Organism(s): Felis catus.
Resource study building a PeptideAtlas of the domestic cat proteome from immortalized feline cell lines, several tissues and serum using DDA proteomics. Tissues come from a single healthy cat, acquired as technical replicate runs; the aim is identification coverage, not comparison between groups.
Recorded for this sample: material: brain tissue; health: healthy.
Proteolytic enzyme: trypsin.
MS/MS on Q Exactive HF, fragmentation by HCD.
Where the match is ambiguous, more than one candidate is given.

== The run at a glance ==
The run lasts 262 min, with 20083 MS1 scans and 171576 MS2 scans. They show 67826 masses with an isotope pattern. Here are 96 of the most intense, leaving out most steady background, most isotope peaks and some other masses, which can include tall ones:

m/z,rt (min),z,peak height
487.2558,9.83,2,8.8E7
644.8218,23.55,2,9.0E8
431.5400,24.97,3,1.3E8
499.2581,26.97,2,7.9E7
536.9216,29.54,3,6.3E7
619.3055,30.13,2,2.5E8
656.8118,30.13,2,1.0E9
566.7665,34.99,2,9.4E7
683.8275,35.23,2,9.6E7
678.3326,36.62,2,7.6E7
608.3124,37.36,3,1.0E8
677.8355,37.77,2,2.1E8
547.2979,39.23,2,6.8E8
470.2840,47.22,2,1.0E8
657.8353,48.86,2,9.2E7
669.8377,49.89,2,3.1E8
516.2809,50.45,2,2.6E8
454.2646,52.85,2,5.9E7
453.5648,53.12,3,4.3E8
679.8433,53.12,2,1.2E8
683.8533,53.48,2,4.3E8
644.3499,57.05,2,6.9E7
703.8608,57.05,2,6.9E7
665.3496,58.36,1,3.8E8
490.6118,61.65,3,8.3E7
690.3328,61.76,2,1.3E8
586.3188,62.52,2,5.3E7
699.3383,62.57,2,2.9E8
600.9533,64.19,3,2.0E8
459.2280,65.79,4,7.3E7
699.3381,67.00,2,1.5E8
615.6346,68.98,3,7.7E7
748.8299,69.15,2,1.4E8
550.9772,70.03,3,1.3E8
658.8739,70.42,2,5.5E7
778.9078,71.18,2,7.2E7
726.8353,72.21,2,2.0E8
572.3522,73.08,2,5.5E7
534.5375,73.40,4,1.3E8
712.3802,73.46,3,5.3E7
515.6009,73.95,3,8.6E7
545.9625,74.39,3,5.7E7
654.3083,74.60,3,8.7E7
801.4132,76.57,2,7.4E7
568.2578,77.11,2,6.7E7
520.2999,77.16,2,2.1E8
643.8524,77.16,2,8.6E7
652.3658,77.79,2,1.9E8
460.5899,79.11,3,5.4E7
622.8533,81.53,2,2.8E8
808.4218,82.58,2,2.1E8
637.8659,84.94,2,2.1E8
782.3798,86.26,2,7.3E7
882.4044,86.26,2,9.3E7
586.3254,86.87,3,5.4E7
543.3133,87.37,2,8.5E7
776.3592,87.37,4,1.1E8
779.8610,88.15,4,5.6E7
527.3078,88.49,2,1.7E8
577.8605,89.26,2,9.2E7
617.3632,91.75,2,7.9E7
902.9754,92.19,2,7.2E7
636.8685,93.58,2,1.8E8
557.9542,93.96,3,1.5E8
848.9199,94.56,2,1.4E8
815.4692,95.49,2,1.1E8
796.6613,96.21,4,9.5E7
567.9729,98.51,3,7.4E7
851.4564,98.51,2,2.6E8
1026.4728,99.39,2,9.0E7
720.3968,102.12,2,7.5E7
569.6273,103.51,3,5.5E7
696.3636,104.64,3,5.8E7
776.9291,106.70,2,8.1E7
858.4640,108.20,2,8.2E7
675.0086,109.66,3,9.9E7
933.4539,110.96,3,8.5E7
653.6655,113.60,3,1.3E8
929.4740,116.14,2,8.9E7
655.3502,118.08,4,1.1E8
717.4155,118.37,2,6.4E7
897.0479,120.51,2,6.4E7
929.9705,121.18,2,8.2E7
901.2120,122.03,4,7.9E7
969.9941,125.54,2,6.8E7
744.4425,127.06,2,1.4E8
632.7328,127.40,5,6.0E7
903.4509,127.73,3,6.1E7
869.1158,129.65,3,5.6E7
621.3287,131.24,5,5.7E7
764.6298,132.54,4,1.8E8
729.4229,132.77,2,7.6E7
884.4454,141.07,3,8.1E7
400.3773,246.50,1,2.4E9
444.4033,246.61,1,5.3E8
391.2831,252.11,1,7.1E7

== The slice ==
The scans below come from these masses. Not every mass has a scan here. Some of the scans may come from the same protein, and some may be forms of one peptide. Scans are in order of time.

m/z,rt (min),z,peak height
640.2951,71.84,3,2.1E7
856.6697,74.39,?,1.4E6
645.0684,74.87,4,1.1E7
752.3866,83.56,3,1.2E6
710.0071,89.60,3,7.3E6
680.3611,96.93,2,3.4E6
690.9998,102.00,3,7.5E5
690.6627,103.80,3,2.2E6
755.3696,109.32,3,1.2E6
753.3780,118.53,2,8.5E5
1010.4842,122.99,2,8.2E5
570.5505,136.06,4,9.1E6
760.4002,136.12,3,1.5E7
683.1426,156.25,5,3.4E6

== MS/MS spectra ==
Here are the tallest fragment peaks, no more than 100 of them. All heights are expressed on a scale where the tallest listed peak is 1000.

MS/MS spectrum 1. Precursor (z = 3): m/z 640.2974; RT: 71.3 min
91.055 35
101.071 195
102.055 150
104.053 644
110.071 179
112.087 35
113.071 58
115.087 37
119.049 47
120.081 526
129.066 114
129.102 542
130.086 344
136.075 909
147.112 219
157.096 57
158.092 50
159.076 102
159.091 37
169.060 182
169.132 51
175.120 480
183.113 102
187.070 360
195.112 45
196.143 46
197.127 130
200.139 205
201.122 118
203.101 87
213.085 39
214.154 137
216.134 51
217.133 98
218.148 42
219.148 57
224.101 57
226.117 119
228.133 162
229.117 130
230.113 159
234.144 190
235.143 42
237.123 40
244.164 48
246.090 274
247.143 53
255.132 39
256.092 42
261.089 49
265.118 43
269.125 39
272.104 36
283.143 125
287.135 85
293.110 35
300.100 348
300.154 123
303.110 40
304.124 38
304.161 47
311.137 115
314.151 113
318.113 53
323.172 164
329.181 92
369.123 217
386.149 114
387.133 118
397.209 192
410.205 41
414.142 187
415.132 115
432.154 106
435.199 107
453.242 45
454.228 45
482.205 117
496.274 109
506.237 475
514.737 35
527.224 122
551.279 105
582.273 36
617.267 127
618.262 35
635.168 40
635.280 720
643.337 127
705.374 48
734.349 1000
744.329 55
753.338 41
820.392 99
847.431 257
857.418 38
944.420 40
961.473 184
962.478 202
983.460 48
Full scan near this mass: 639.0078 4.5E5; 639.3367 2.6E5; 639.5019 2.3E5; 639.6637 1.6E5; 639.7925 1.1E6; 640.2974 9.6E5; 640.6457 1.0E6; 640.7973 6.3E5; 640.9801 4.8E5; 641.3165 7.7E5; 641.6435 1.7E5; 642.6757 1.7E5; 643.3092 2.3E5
Interpreted peaks: 147.112 = y_1+; 234.144 = y_2+; 496.274 = y_4+; 643.337 = y_5+; 454.228 = y_7++; 203.101 = b_2+; 300.154 = b_3+; 397.209 = b_4+; 129.102 = y_1-H2O+; 130.086 = y_1-NH3+; 216.134 = y_2-H2O+; 753.338 = y_13-NH3++; 323.172 = int(PPQ); 410.205 = int(YFV); 551.279 = int(PPQLD); 101.071 = immonium Q; 120.081 = immonium F; 136.075 = immonium Y
Possible identities:
1. TTPPQLDSDGTYFVYSK	fairly high
Protein: IgG constant region (A0A291NHF4)
Probable co-eluting peptide: EGMNIVEAMER [z=2] - 175.120 = y_1+; 187.070 = b_2+; 304.161 = y_2+; 318.113 = b_3+; 432.154 = b_4+; 435.199 = y_3+; 506.237 = y_4+; 635.280 = y_5+; 734.349 = y_6+; 847.431 = y_7+; 961.473 = y_8+

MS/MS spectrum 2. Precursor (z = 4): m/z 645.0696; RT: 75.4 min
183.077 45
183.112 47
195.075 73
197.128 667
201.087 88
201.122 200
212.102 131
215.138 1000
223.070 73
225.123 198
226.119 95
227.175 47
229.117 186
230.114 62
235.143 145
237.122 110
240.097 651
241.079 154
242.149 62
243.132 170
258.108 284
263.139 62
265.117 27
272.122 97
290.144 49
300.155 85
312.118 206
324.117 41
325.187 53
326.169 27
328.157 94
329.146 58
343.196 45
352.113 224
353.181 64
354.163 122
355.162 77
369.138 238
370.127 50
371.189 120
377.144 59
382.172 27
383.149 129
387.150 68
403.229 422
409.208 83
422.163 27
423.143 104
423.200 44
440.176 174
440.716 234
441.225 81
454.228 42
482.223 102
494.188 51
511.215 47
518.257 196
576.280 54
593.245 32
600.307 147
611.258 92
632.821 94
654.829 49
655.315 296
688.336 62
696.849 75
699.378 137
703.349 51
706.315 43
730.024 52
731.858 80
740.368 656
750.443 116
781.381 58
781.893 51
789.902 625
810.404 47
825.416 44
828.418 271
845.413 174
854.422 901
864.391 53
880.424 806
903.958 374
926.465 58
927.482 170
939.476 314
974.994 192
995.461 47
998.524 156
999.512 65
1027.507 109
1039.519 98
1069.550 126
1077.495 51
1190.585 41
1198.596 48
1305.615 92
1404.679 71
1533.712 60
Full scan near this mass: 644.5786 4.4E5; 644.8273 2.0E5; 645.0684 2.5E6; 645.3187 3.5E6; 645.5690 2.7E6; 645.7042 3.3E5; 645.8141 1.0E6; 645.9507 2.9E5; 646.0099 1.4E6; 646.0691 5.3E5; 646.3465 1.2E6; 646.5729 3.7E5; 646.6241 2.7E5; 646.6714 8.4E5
Interpreted peaks: 290.144 = y_2+; 403.229 = y_3+; 518.257 = y_4+; 655.315 = y_5+; 328.157 = y_5++; 880.424 = y_7+; 440.716 = y_7++; 995.461 = y_8+; 576.280 = y_9++; 632.821 = y_10++; 696.849 = y_11++; 740.368 = y_12++; 789.902 = y_13++; 854.422 = y_14++; 903.958 = y_15++; 939.476 = y_16++; 974.994 = y_17++; 1039.519 = y_18++; 243.132 = b_2+; 688.336 = y_11-NH3++; 731.858 = y_12-NH3++; 781.381 = y_13-NH3++; 845.413 = y_14-H2O++; 225.123 = b_2-H2O+; 354.163 = b_3-H2O+; 482.223 = b_4-H2O+; 215.138 = a_2+; 183.077 = int(EA-H2O); 201.087 = int(EA); 201.122 = int(VE-CO); 226.119 = int(PQ); 229.117 = int(VE); 230.114 = int(EQ-CO); 240.097 = int(EQ-H2O); 242.149 = int(QL); 258.108 = int(EQ); 272.122 = int(EAA); 300.155 = int(AVE); 329.146 = int(QEA); 353.181 = int(IEQ-H2O); 369.138 = int(EQE-H2O); 371.189 = int(IEQ); 387.150 = int(EQE); 706.315 = int(PQHDLD)
Possible identities:
1. EIEQEAAVEVSQLRDPQHDLDR	high
Protein: Cytochrome b-c1 complex subunit Rieske, mitochondrial (UQCRFS1, A0ABI7W692)

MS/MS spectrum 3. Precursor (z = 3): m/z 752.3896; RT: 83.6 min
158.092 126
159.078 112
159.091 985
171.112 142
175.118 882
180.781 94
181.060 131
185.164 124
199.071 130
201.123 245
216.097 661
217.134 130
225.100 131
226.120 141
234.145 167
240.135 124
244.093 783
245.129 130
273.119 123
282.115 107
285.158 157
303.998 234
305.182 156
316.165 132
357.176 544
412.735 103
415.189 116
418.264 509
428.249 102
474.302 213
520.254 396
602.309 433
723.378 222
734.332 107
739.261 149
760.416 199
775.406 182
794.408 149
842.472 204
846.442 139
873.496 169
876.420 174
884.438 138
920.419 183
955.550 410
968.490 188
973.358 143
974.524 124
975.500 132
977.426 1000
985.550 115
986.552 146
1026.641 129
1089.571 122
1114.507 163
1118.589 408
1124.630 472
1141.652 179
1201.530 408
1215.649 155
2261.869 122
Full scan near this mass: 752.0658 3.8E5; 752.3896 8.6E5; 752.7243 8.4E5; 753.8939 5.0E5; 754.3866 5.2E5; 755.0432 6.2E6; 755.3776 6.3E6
Interpreted peaks: 175.118 = y_1+; 520.254 = y_4+; 920.419 = y_8+; 977.426 = y_9+; 1114.507 = y_10+; 1201.530 = y_11+; 842.472 = b_8+; 955.550 = b_9+; 1141.652 = b_11+; 158.092 = y_1-NH3+; 273.119 = y_2-NH3+; 412.735 = b_8-H2O++; 1124.630 = b_11-NH3+; 244.093 = int(GAD)
Possible identities:
1. RLESIAATLVSHGADVDMVDR	fairly high
Protein: Ankyrin repeat and FYVE domain containing 1 (ANKFY1, A0ABI7XGR6)

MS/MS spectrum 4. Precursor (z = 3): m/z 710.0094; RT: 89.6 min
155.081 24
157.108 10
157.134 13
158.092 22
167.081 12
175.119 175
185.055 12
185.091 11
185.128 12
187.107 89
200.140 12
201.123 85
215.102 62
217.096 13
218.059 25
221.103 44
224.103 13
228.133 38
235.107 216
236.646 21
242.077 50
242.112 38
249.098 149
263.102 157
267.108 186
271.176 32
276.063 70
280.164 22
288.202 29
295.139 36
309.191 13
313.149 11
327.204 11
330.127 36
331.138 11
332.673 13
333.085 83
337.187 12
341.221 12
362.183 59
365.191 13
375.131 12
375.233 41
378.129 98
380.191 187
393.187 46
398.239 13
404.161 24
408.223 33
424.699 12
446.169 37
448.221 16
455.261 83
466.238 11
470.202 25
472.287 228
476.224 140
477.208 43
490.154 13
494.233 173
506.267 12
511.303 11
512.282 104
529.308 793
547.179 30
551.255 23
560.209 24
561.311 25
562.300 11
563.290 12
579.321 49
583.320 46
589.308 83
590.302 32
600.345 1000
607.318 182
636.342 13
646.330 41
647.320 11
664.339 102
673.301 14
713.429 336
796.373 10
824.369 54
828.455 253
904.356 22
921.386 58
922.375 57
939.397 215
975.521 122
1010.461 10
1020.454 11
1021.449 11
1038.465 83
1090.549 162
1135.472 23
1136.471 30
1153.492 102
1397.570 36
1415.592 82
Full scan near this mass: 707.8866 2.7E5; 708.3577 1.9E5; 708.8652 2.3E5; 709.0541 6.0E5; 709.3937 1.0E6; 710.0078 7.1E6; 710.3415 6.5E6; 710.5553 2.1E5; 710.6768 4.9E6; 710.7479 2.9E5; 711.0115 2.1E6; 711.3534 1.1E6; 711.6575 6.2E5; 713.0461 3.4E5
Interpreted peaks: 175.119 = y_1+; 288.202 = y_2+; 375.233 = y_3+; 472.287 = y_4+; 236.646 = y_4++; 529.308 = y_5+; 600.345 = y_6+; 713.429 = y_7+; 828.455 = y_8+; 975.521 = y_9+; 1090.549 = y_10+; 267.108 = b_2+; 380.191 = b_3+; 494.233 = b_4+; 607.318 = b_5+; 664.339 = b_6+; 332.673 = b_6++; 824.369 = b_7+; 939.397 = b_8+; 470.202 = b_8++; 1038.465 = b_9+; 1153.492 = b_10+; 1415.592 = b_12+; 157.108 = y_1-H2O+; 158.092 = y_1-NH3+; 271.176 = y_2-NH3+; 455.261 = y_4-NH3+; 228.133 = y_4-NH3++; 512.282 = y_5-NH3+; 583.320 = y_6-NH3+; 249.098 = b_2-H2O+; 362.183 = b_3-H2O+; 476.224 = b_4-H2O+; 477.208 = b_4-NH3+; 589.308 = b_5-H2O+; 646.330 = b_6-H2O+; 921.386 = b_8-H2O+; 922.375 = b_8-NH3+; 1020.454 = b_9-H2O+; 1135.472 = b_10-H2O+; 1136.471 = b_10-NH3+; 1397.570 = b_12-H2O+; 466.238 = a_4+; 579.321 = a_5+; 636.342 = a_6+; 796.373 = a_7+; 155.081 = int(GP); 157.134 = int(IA-CO); 167.081 = int(PS-H2O); 185.091 = int(PS); 185.128 = int(IA); 187.107 = int(DV-CO); 201.123 = int(SI); 215.102 = int(DV); 218.059 = int(GC(+57.02)); 224.103 = int(GPS-H2O); 235.107 = int(DF-CO); 242.112 = int(GPS); 263.102 = int(DF); 276.063 = int(C(+57.02)D); 313.149 = int(AGPS); 330.127 = int(DVD); 333.085 = int(GC(+57.02)D); 365.191 = int(HIN); 375.131 = int(C(+57.02)DV); 378.129 = int(DFD); 398.239 = int(INLG); 446.169 = int(LGC(+57.02)D); 1021.449 = b_9-H2O+ isotope
Possible identities:
1. EHINLGC(+57.02)DVDFDIAGPSIR	high
Protein: Non-selective voltage-gated ion channel VDAC1 (VDAC2, A0ABI8A0Q6)

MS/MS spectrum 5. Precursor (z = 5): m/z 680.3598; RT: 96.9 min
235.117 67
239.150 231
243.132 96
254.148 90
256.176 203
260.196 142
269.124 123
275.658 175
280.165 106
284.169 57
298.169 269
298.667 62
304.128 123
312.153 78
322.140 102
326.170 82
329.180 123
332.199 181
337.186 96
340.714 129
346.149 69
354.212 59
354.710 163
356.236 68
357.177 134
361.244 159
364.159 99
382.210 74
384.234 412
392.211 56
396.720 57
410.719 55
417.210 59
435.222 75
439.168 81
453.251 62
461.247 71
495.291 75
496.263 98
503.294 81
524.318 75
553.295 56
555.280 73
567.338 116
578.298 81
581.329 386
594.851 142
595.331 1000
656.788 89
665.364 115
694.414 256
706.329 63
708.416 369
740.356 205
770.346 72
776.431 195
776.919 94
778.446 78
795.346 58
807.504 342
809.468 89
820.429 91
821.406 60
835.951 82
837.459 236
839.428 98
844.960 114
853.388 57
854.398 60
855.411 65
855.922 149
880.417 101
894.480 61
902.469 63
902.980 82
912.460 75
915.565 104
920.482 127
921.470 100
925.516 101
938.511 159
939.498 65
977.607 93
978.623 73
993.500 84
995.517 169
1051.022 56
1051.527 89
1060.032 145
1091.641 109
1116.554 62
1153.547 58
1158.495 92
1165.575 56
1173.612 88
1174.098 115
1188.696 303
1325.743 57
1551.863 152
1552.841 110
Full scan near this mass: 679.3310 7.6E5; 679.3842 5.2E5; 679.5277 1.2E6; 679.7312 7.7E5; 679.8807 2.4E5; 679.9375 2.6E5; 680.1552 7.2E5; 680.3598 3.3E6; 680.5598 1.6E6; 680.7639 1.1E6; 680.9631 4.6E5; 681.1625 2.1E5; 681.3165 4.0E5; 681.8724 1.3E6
Interpreted peaks: 260.196 = y_2+; 361.244 = y_3+; 581.329 = y_5+; 694.414 = y_6+; 807.504 = y_7+; 977.607 = y_9+; 1091.641 = y_10+; 1188.696 = y_11+; 594.851 = y_11++; 1325.743 = y_12+; 1551.863 = y_14+; 776.431 = y_14++; 844.960 = y_15++; 902.469 = y_16++; 995.517 = y_17++; 1060.032 = y_18++; 1173.612 = y_20++; 820.429 = y_21+++; 256.176 = b_2+; 384.234 = b_3+; 595.331 = b_5+; 298.169 = b_5++; 708.416 = b_6+; 354.710 = b_6++; 837.459 = b_7+; 938.511 = b_8+; 939.498 = b_24+++; 254.148 = y_4-NH3++; 835.951 = y_15-H2O++; 1051.022 = y_18-H2O++; 1051.527 = y_18-NH3++; 239.150 = b_2-NH3+; 578.298 = b_5-NH3+; 410.719 = b_7-NH3++; 920.482 = b_8-H2O+; 921.470 = b_8-NH3+; 461.247 = b_8-NH3++; 356.236 = a_3+; 567.338 = a_5+; 809.468 = a_7+; 243.132 = int(LE); 269.124 = int(PNG); 304.128 = int(GYT-H2O); 322.140 = int(GYT); 329.180 = int(TIN); 346.149 = int(HPE-H2O); 357.177 = int(NLE); 364.159 = int(HPE); 382.210 = int(PNGI); 435.222 = int(IGYT); 495.291 = int(PNGIL); 496.263 = int(RQPN); 555.280 = int(PNLET)
Possible identities:
1. VRQPNLETINLEWDHPEHPNGILIGYTLK via the M+1 peak	medium
2. VRQPNLETIN(+0.98)LEWDHPEHPNGILIGYTLK	very low
Protein: Neurofascin (NFASC, A0ABI7YDU5)

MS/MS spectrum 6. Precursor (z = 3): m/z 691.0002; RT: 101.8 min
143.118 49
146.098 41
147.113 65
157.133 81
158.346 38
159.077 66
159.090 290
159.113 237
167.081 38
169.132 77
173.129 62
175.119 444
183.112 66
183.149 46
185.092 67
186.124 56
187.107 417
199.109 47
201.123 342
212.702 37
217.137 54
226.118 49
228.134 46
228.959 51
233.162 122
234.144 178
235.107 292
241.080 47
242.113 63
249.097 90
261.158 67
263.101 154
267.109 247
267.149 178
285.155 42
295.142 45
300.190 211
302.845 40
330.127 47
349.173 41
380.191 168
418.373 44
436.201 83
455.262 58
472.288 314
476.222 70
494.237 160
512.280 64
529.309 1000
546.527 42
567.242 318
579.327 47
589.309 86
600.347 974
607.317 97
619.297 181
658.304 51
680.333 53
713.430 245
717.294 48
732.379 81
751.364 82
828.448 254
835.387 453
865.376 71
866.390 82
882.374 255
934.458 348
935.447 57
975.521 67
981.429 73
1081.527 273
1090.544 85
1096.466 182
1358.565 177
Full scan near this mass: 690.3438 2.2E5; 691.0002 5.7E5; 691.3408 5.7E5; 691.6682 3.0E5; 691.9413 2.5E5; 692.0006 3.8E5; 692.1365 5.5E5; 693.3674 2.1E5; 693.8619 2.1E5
Against scan 4, the neutral mass is about 57.03 Da lighter. Shared peaks include scan 4's y_1+, y_4+, y_5+, y_6+, y_7+, y_8+, y_9+ and y_10+. Shifted by that mass: that scan's b_8+ to 882.374, b_9+ to 981.429, b_10+ to 1096.466, b_12+ to 1358.565.
Interpreted peaks: 175.119 = y_1+; 472.288 = y_4+; 529.309 = y_5+; 600.347 = y_6+; 713.430 = y_7+; 828.448 = y_8+; 975.521 = y_9+; 1090.544 = y_10+; 267.109 = b_2+; 380.191 = b_3+; 494.237 = b_4+; 607.317 = b_5+; 882.374 = b_8+; 981.429 = b_9+; 1096.466 = b_10+; 1358.565 = b_12+; 455.262 = y_4-NH3+; 228.134 = y_4-NH3++; 512.280 = y_5-NH3+; 249.097 = b_2-H2O+; 476.222 = b_4-H2O+; 589.309 = b_5-H2O+; 579.327 = a_5+; 167.081 = int(PS-H2O); 173.129 = int(SI-CO); 183.112 = int(SI-H2O); 185.092 = int(PS); 201.123 = int(SI); 226.118 = int(AGP); 235.107 = int(DF-CO); 242.113 = int(GPS); 263.101 = int(DF); 285.155 = int(NLG); 330.127 = int(DVD)
Possible identities:
1. EHINLGCDVDFDIAGPSIR	high
Protein: Non-selective voltage-gated ion channel VDAC1 (VDAC2, A0ABI8A0Q6)

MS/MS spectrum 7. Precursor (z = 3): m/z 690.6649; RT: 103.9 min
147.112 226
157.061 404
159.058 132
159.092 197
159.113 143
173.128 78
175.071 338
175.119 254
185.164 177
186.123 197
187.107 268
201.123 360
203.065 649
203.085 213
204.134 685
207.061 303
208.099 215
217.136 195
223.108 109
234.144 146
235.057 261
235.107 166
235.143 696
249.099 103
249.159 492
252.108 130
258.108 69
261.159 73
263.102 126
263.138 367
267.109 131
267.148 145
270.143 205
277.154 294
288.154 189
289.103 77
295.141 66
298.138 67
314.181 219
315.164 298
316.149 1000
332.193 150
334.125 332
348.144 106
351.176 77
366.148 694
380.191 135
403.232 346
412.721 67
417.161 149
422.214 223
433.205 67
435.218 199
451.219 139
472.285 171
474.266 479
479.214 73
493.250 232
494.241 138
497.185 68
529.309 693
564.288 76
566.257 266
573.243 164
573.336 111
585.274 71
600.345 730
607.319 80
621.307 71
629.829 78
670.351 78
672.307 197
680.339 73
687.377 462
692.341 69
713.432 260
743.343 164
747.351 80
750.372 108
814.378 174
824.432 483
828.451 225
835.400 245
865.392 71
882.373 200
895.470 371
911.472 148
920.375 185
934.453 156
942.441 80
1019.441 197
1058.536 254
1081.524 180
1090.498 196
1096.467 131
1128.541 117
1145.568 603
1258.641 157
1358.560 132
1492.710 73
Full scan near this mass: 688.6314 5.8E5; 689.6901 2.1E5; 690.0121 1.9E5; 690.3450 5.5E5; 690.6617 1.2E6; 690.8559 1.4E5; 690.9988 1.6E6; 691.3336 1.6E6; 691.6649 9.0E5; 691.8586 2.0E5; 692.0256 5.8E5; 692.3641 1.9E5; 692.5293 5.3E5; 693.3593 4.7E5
Interpreted peaks: 147.112 = y_1+; 204.134 = y_2+; 332.193 = y_3+; 403.232 = y_4+; 474.266 = y_5+; 573.336 = y_6+; 687.377 = y_7+; 824.432 = y_8+; 412.721 = y_8++; 895.470 = y_9+; 203.065 = b_2+; 316.149 = b_3+; 479.214 = b_4+; 186.123 = y_2-H2O+; 187.107 = y_2-NH3+; 314.181 = y_3-H2O+; 315.164 = y_3-NH3+; 670.351 = y_7-NH3+; 298.138 = b_3-H2O+; 175.071 = a_2+; 288.154 = a_3+; 451.219 = a_4+; 351.176 = int(HNV); 422.214 = int(AHNV)
Possible identities:
1. SDIYVC(+57.02)M(+15.99)ISSAHNVAAQGK via the M+3 peak	high
Protein: Rab GDP dissociation inhibitor (GDI2, A0ABI7Y7N5)

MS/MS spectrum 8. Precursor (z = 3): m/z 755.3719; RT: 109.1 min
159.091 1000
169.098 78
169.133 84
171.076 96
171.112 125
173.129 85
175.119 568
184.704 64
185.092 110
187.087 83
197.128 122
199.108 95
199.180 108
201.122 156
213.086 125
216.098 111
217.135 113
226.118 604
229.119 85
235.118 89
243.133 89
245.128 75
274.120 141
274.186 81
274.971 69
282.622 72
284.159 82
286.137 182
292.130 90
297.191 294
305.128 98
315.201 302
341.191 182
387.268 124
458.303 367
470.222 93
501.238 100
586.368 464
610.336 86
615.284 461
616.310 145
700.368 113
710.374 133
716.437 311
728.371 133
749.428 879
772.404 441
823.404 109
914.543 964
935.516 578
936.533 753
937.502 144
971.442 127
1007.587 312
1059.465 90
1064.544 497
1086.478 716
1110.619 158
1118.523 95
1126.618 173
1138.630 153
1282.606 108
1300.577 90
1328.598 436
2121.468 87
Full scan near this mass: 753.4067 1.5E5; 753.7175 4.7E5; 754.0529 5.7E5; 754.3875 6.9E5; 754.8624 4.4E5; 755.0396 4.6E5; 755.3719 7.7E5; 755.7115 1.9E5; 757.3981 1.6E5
Interpreted peaks: 175.119 = y_1+; 274.186 = y_2+; 387.268 = y_3+; 458.303 = y_4+; 586.368 = y_5+; 749.428 = y_6+; 935.516 = y_7+; 1064.544 = y_8+; 501.238 = b_4+; 615.284 = b_5+; 728.371 = b_6+; 971.442 = b_8+; 1086.478 = b_9+; 1328.598 = b_11+; 700.368 = a_6+; 201.122 = int(DL-CO); 229.119 = int(DL); 243.133 = int(LE); 292.130 = int(YQ); 159.091 = immonium W
Possible identities:
1. SREQNLQDDLEWYQALVR via the M+1 peak	high
Protein: G-protein coupled receptors family 3 profile domain-containing protein (GPR158, A0ABI7YDC2)

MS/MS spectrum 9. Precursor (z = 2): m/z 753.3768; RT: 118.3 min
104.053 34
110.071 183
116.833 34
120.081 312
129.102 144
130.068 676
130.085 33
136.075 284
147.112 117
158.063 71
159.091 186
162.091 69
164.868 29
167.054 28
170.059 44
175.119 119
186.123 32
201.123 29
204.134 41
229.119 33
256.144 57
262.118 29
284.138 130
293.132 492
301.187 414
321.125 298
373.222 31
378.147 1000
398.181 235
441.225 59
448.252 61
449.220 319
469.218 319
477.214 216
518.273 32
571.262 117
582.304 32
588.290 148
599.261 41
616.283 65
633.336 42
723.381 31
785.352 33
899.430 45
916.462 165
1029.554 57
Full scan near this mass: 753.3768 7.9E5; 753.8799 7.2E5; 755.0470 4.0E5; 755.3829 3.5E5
Interpreted peaks: 147.112 = y_1+; 204.134 = y_2+; 301.187 = y_3+; 448.252 = y_4+; 633.336 = y_6+; 916.462 = y_8+; 1029.554 = y_9+; 158.063 = b_1+; 321.125 = b_2+; 378.147 = b_3+; 477.214 = b_4+; 129.102 = y_1-H2O+; 130.085 = y_1-NH3+; 186.123 = y_2-H2O+; 899.430 = y_8-NH3+; 130.068 = a_1+; 293.132 = a_2+; 449.220 = a_4+; 256.144 = int(PW-CO); 284.138 = int(PW); 398.181 = int(PWN); 469.218 = int(PWNA); 616.283 = int(PWNAF); 104.053 = immonium M; 120.081 = immonium F; 136.075 = immonium Y; 159.091 = immonium W
Possible identities:
1. (+26.02)-MYGVLPWNAFPGK	fairly high
Protein: Myelin proteolipid protein (PLP1, A0ABI7Z0I9)

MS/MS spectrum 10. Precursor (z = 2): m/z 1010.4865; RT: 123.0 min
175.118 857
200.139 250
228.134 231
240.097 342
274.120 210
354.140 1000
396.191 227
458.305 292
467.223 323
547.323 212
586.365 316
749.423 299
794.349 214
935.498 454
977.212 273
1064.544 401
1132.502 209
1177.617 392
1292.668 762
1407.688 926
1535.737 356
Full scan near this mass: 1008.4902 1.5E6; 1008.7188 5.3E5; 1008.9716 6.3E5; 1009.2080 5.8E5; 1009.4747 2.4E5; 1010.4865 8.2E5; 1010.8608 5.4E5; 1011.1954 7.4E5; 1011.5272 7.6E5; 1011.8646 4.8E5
Interpreted peaks: 175.118 = y_1+; 458.305 = y_4+; 586.365 = y_5+; 749.423 = y_6+; 935.498 = y_7+; 1064.544 = y_8+; 1177.617 = y_9+; 1292.668 = y_10+; 1407.688 = y_11+; 1535.737 = y_12+; 240.097 = b_2-H2O+; 354.140 = b_3-H2O+; 467.223 = b_4-H2O+; 200.139 = int(NL-CO); 228.134 = int(NL)
Possible identities:
1. EQNLQDDLEWYQALVR	high
Protein: G-protein coupled receptors family 3 profile domain-containing protein (GPR158, A0ABI7YDC2)

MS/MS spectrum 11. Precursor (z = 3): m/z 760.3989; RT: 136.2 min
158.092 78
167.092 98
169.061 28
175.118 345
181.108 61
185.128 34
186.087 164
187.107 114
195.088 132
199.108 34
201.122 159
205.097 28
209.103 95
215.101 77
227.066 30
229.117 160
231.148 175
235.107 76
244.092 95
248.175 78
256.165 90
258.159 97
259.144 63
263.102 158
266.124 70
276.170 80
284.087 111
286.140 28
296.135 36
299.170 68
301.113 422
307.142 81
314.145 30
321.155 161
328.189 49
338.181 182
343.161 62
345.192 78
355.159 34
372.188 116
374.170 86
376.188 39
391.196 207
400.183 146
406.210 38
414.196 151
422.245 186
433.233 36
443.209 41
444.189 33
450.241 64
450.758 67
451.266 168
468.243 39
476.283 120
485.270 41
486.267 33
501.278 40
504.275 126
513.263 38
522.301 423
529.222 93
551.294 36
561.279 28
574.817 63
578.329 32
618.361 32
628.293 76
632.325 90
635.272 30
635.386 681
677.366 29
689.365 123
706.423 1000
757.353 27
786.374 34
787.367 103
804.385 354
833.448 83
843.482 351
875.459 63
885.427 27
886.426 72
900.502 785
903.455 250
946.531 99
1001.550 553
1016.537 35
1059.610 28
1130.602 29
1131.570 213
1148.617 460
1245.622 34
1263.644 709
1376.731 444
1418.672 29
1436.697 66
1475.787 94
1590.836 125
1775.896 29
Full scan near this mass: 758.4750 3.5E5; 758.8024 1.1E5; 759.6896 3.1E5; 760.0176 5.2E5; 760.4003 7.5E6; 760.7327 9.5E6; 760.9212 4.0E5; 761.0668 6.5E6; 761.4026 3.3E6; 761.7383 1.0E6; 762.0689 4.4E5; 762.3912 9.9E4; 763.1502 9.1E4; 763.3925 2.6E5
Interpreted peaks: 175.118 = y_1+; 338.181 = y_2+; 451.266 = y_3+; 522.301 = y_4+; 635.386 = y_5+; 706.423 = y_6+; 843.482 = y_7+; 422.245 = y_7++; 900.502 = y_8+; 450.758 = y_8++; 1001.550 = y_9+; 501.278 = y_9++; 1148.617 = y_10+; 574.817 = y_10++; 1263.644 = y_11+; 632.325 = y_11++; 1376.731 = y_12+; 1475.787 = y_13+; 1590.836 = y_14+; 1775.896 = y_16+; 276.170 = b_2+; 391.196 = b_3+; 504.275 = b_4+; 689.365 = b_6+; 804.385 = b_7+; 903.455 = b_8+; 1016.537 = b_9+; 1131.570 = b_10+; 1436.697 = b_13+; 158.092 = y_1-NH3+; 321.155 = y_2-NH3+; 618.361 = y_5-NH3+; 1130.602 = y_10-H2O+; 1245.622 = y_11-H2O+; 258.159 = b_2-H2O+; 259.144 = b_2-NH3+; 374.170 = b_3-NH3+; 486.267 = b_4-H2O+; 786.374 = b_7-H2O+; 787.367 = b_7-NH3+; 886.426 = b_8-NH3+; 248.175 = a_2+; 476.283 = a_4+; 875.459 = a_8+; 167.092 = int(GH-CO); 181.108 = int(HA-CO); 185.128 = int(AL); 186.087 = int(GQ); 187.107 = int(DV-CO); 195.088 = int(GH); 201.122 = int(DL-CO); 209.103 = int(HA); 215.101 = int(DV); 229.117 = int(DL); 235.107 = int(FD-CO); 244.092 = int(QD); 256.165 = int(ALA); 263.102 = int(FD); 266.124 = int(GHA); 286.140 = int(DLG); 296.135 = int(TGH); 299.170 = int(LGQ); 301.113 = int(GQD); 343.161 = int(QDV); 376.188 = int(FDL); 400.183 = int(GQDV); 414.196 = int(DLGQ); 443.209 = int(DVID)
Possible identities:
1. KFDLGQDVIDFTGHALALYR	high
Protein: Rab GDP dissociation inhibitor (GDI2, A0ABI7Y7N5)

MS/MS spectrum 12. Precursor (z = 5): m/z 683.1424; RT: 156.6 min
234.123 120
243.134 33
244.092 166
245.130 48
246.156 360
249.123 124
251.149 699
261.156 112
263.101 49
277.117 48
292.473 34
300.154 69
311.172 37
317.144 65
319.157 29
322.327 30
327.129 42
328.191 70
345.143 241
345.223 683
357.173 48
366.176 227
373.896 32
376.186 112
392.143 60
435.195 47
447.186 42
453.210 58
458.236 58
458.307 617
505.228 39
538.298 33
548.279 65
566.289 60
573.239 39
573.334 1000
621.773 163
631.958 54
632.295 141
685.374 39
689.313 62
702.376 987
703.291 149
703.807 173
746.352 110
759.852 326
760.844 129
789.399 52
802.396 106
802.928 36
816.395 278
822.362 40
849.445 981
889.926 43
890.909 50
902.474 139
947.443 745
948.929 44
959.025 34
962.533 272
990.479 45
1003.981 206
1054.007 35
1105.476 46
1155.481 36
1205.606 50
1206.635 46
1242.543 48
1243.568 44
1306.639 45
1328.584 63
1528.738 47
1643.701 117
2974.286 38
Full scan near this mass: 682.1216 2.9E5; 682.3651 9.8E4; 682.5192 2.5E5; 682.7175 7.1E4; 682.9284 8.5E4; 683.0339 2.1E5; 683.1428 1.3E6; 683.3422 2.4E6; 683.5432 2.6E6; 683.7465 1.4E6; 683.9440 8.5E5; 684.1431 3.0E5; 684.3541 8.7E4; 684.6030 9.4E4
Interpreted peaks: 246.156 = y_2+; 345.223 = y_3+; 458.307 = y_4+; 573.334 = y_5+; 702.376 = y_6+; 849.445 = y_7+; 962.533 = y_8+; 1205.606 = y_11+; 1306.639 = y_12+; 251.149 = b_2+; 366.176 = b_3+; 453.210 = b_4+; 566.289 = b_5+; 1105.476 = b_10+; 1242.543 = b_11+; 621.773 = b_11++; 759.852 = b_13++; 816.395 = b_14++; 889.926 = b_15++; 947.443 = b_16++; 631.958 = b_16+++; 1003.981 = b_17++; 435.195 = b_4-H2O+; 548.279 = b_5-H2O+; 538.298 = a_5+; 243.134 = int(EL); 244.092 = int(GGE); 249.123 = int(FE-CO); 263.101 = int(FD); 277.117 = int(FE); 300.154 = int(GEL); 357.173 = int(GGEL); 376.186 = int(IFD); 392.143 = int(FED); 505.228 = int(LFED)
Possible identities:
1. LHDSISEEGHHYLIFDLVTGGELFEDIVAR	high
Protein: calcium/calmodulin-dependent protein kinase (CAMK2A, A0ABI7YMR2)

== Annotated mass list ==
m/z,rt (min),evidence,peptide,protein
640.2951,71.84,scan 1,TTPPQLDSDGTYFVYSK,IgG constant region (A0A291NHF4)
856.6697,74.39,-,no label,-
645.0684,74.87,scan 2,EIEQEAAVEVSQLRDPQHDLDR,UQCRFS1
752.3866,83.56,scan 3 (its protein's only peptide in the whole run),RLESIAATLVSHGADVDMVDR,ANKFY1 (rests on one peptide)
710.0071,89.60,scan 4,EHINLGC(+57.02)DVDFDIAGPSIR,VDAC2
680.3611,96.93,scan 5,VRQPNLETINLEWDHPEHPNGILIGYTLK via the M+1 peak (uncertain),NFASC
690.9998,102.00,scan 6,EHINLGCDVDFDIAGPSIR,VDAC2
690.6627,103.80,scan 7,SDIYVC(+57.02)M(+15.99)ISSAHNVAAQGK via the M+3 peak,GDI2
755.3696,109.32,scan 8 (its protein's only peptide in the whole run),SREQNLQDDLEWYQALVR via the M+1 peak,GPR158 (rests on one peptide)
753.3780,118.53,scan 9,(+26.02)-MYGVLPWNAFPGK,PLP1
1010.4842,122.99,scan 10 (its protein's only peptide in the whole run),EQNLQDDLEWYQALVR,GPR158 (rests on one peptide)
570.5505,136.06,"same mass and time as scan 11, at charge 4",KFDLGQDVIDFTGHALALYR,GDI2
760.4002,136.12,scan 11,KFDLGQDVIDFTGHALALYR,GDI2
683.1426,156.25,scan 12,LHDSISEEGHHYLIFDLVTGGELFEDIVAR,CAMK2A

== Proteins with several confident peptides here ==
- Scans 7 and 11: 2 peptides of Rab GDP dissociation inhibitor (GDI2, A0ABI7Y7N5). These scans cover residues 174-193 and 330-348 of its 445 residues.
- Scans 8 and 10: 2 peptides of G-protein coupled receptors family 3 profile domain-containing protein (GPR158, A0ABI7YDC2). These scans cover residues 142-159 of its 1203 residues.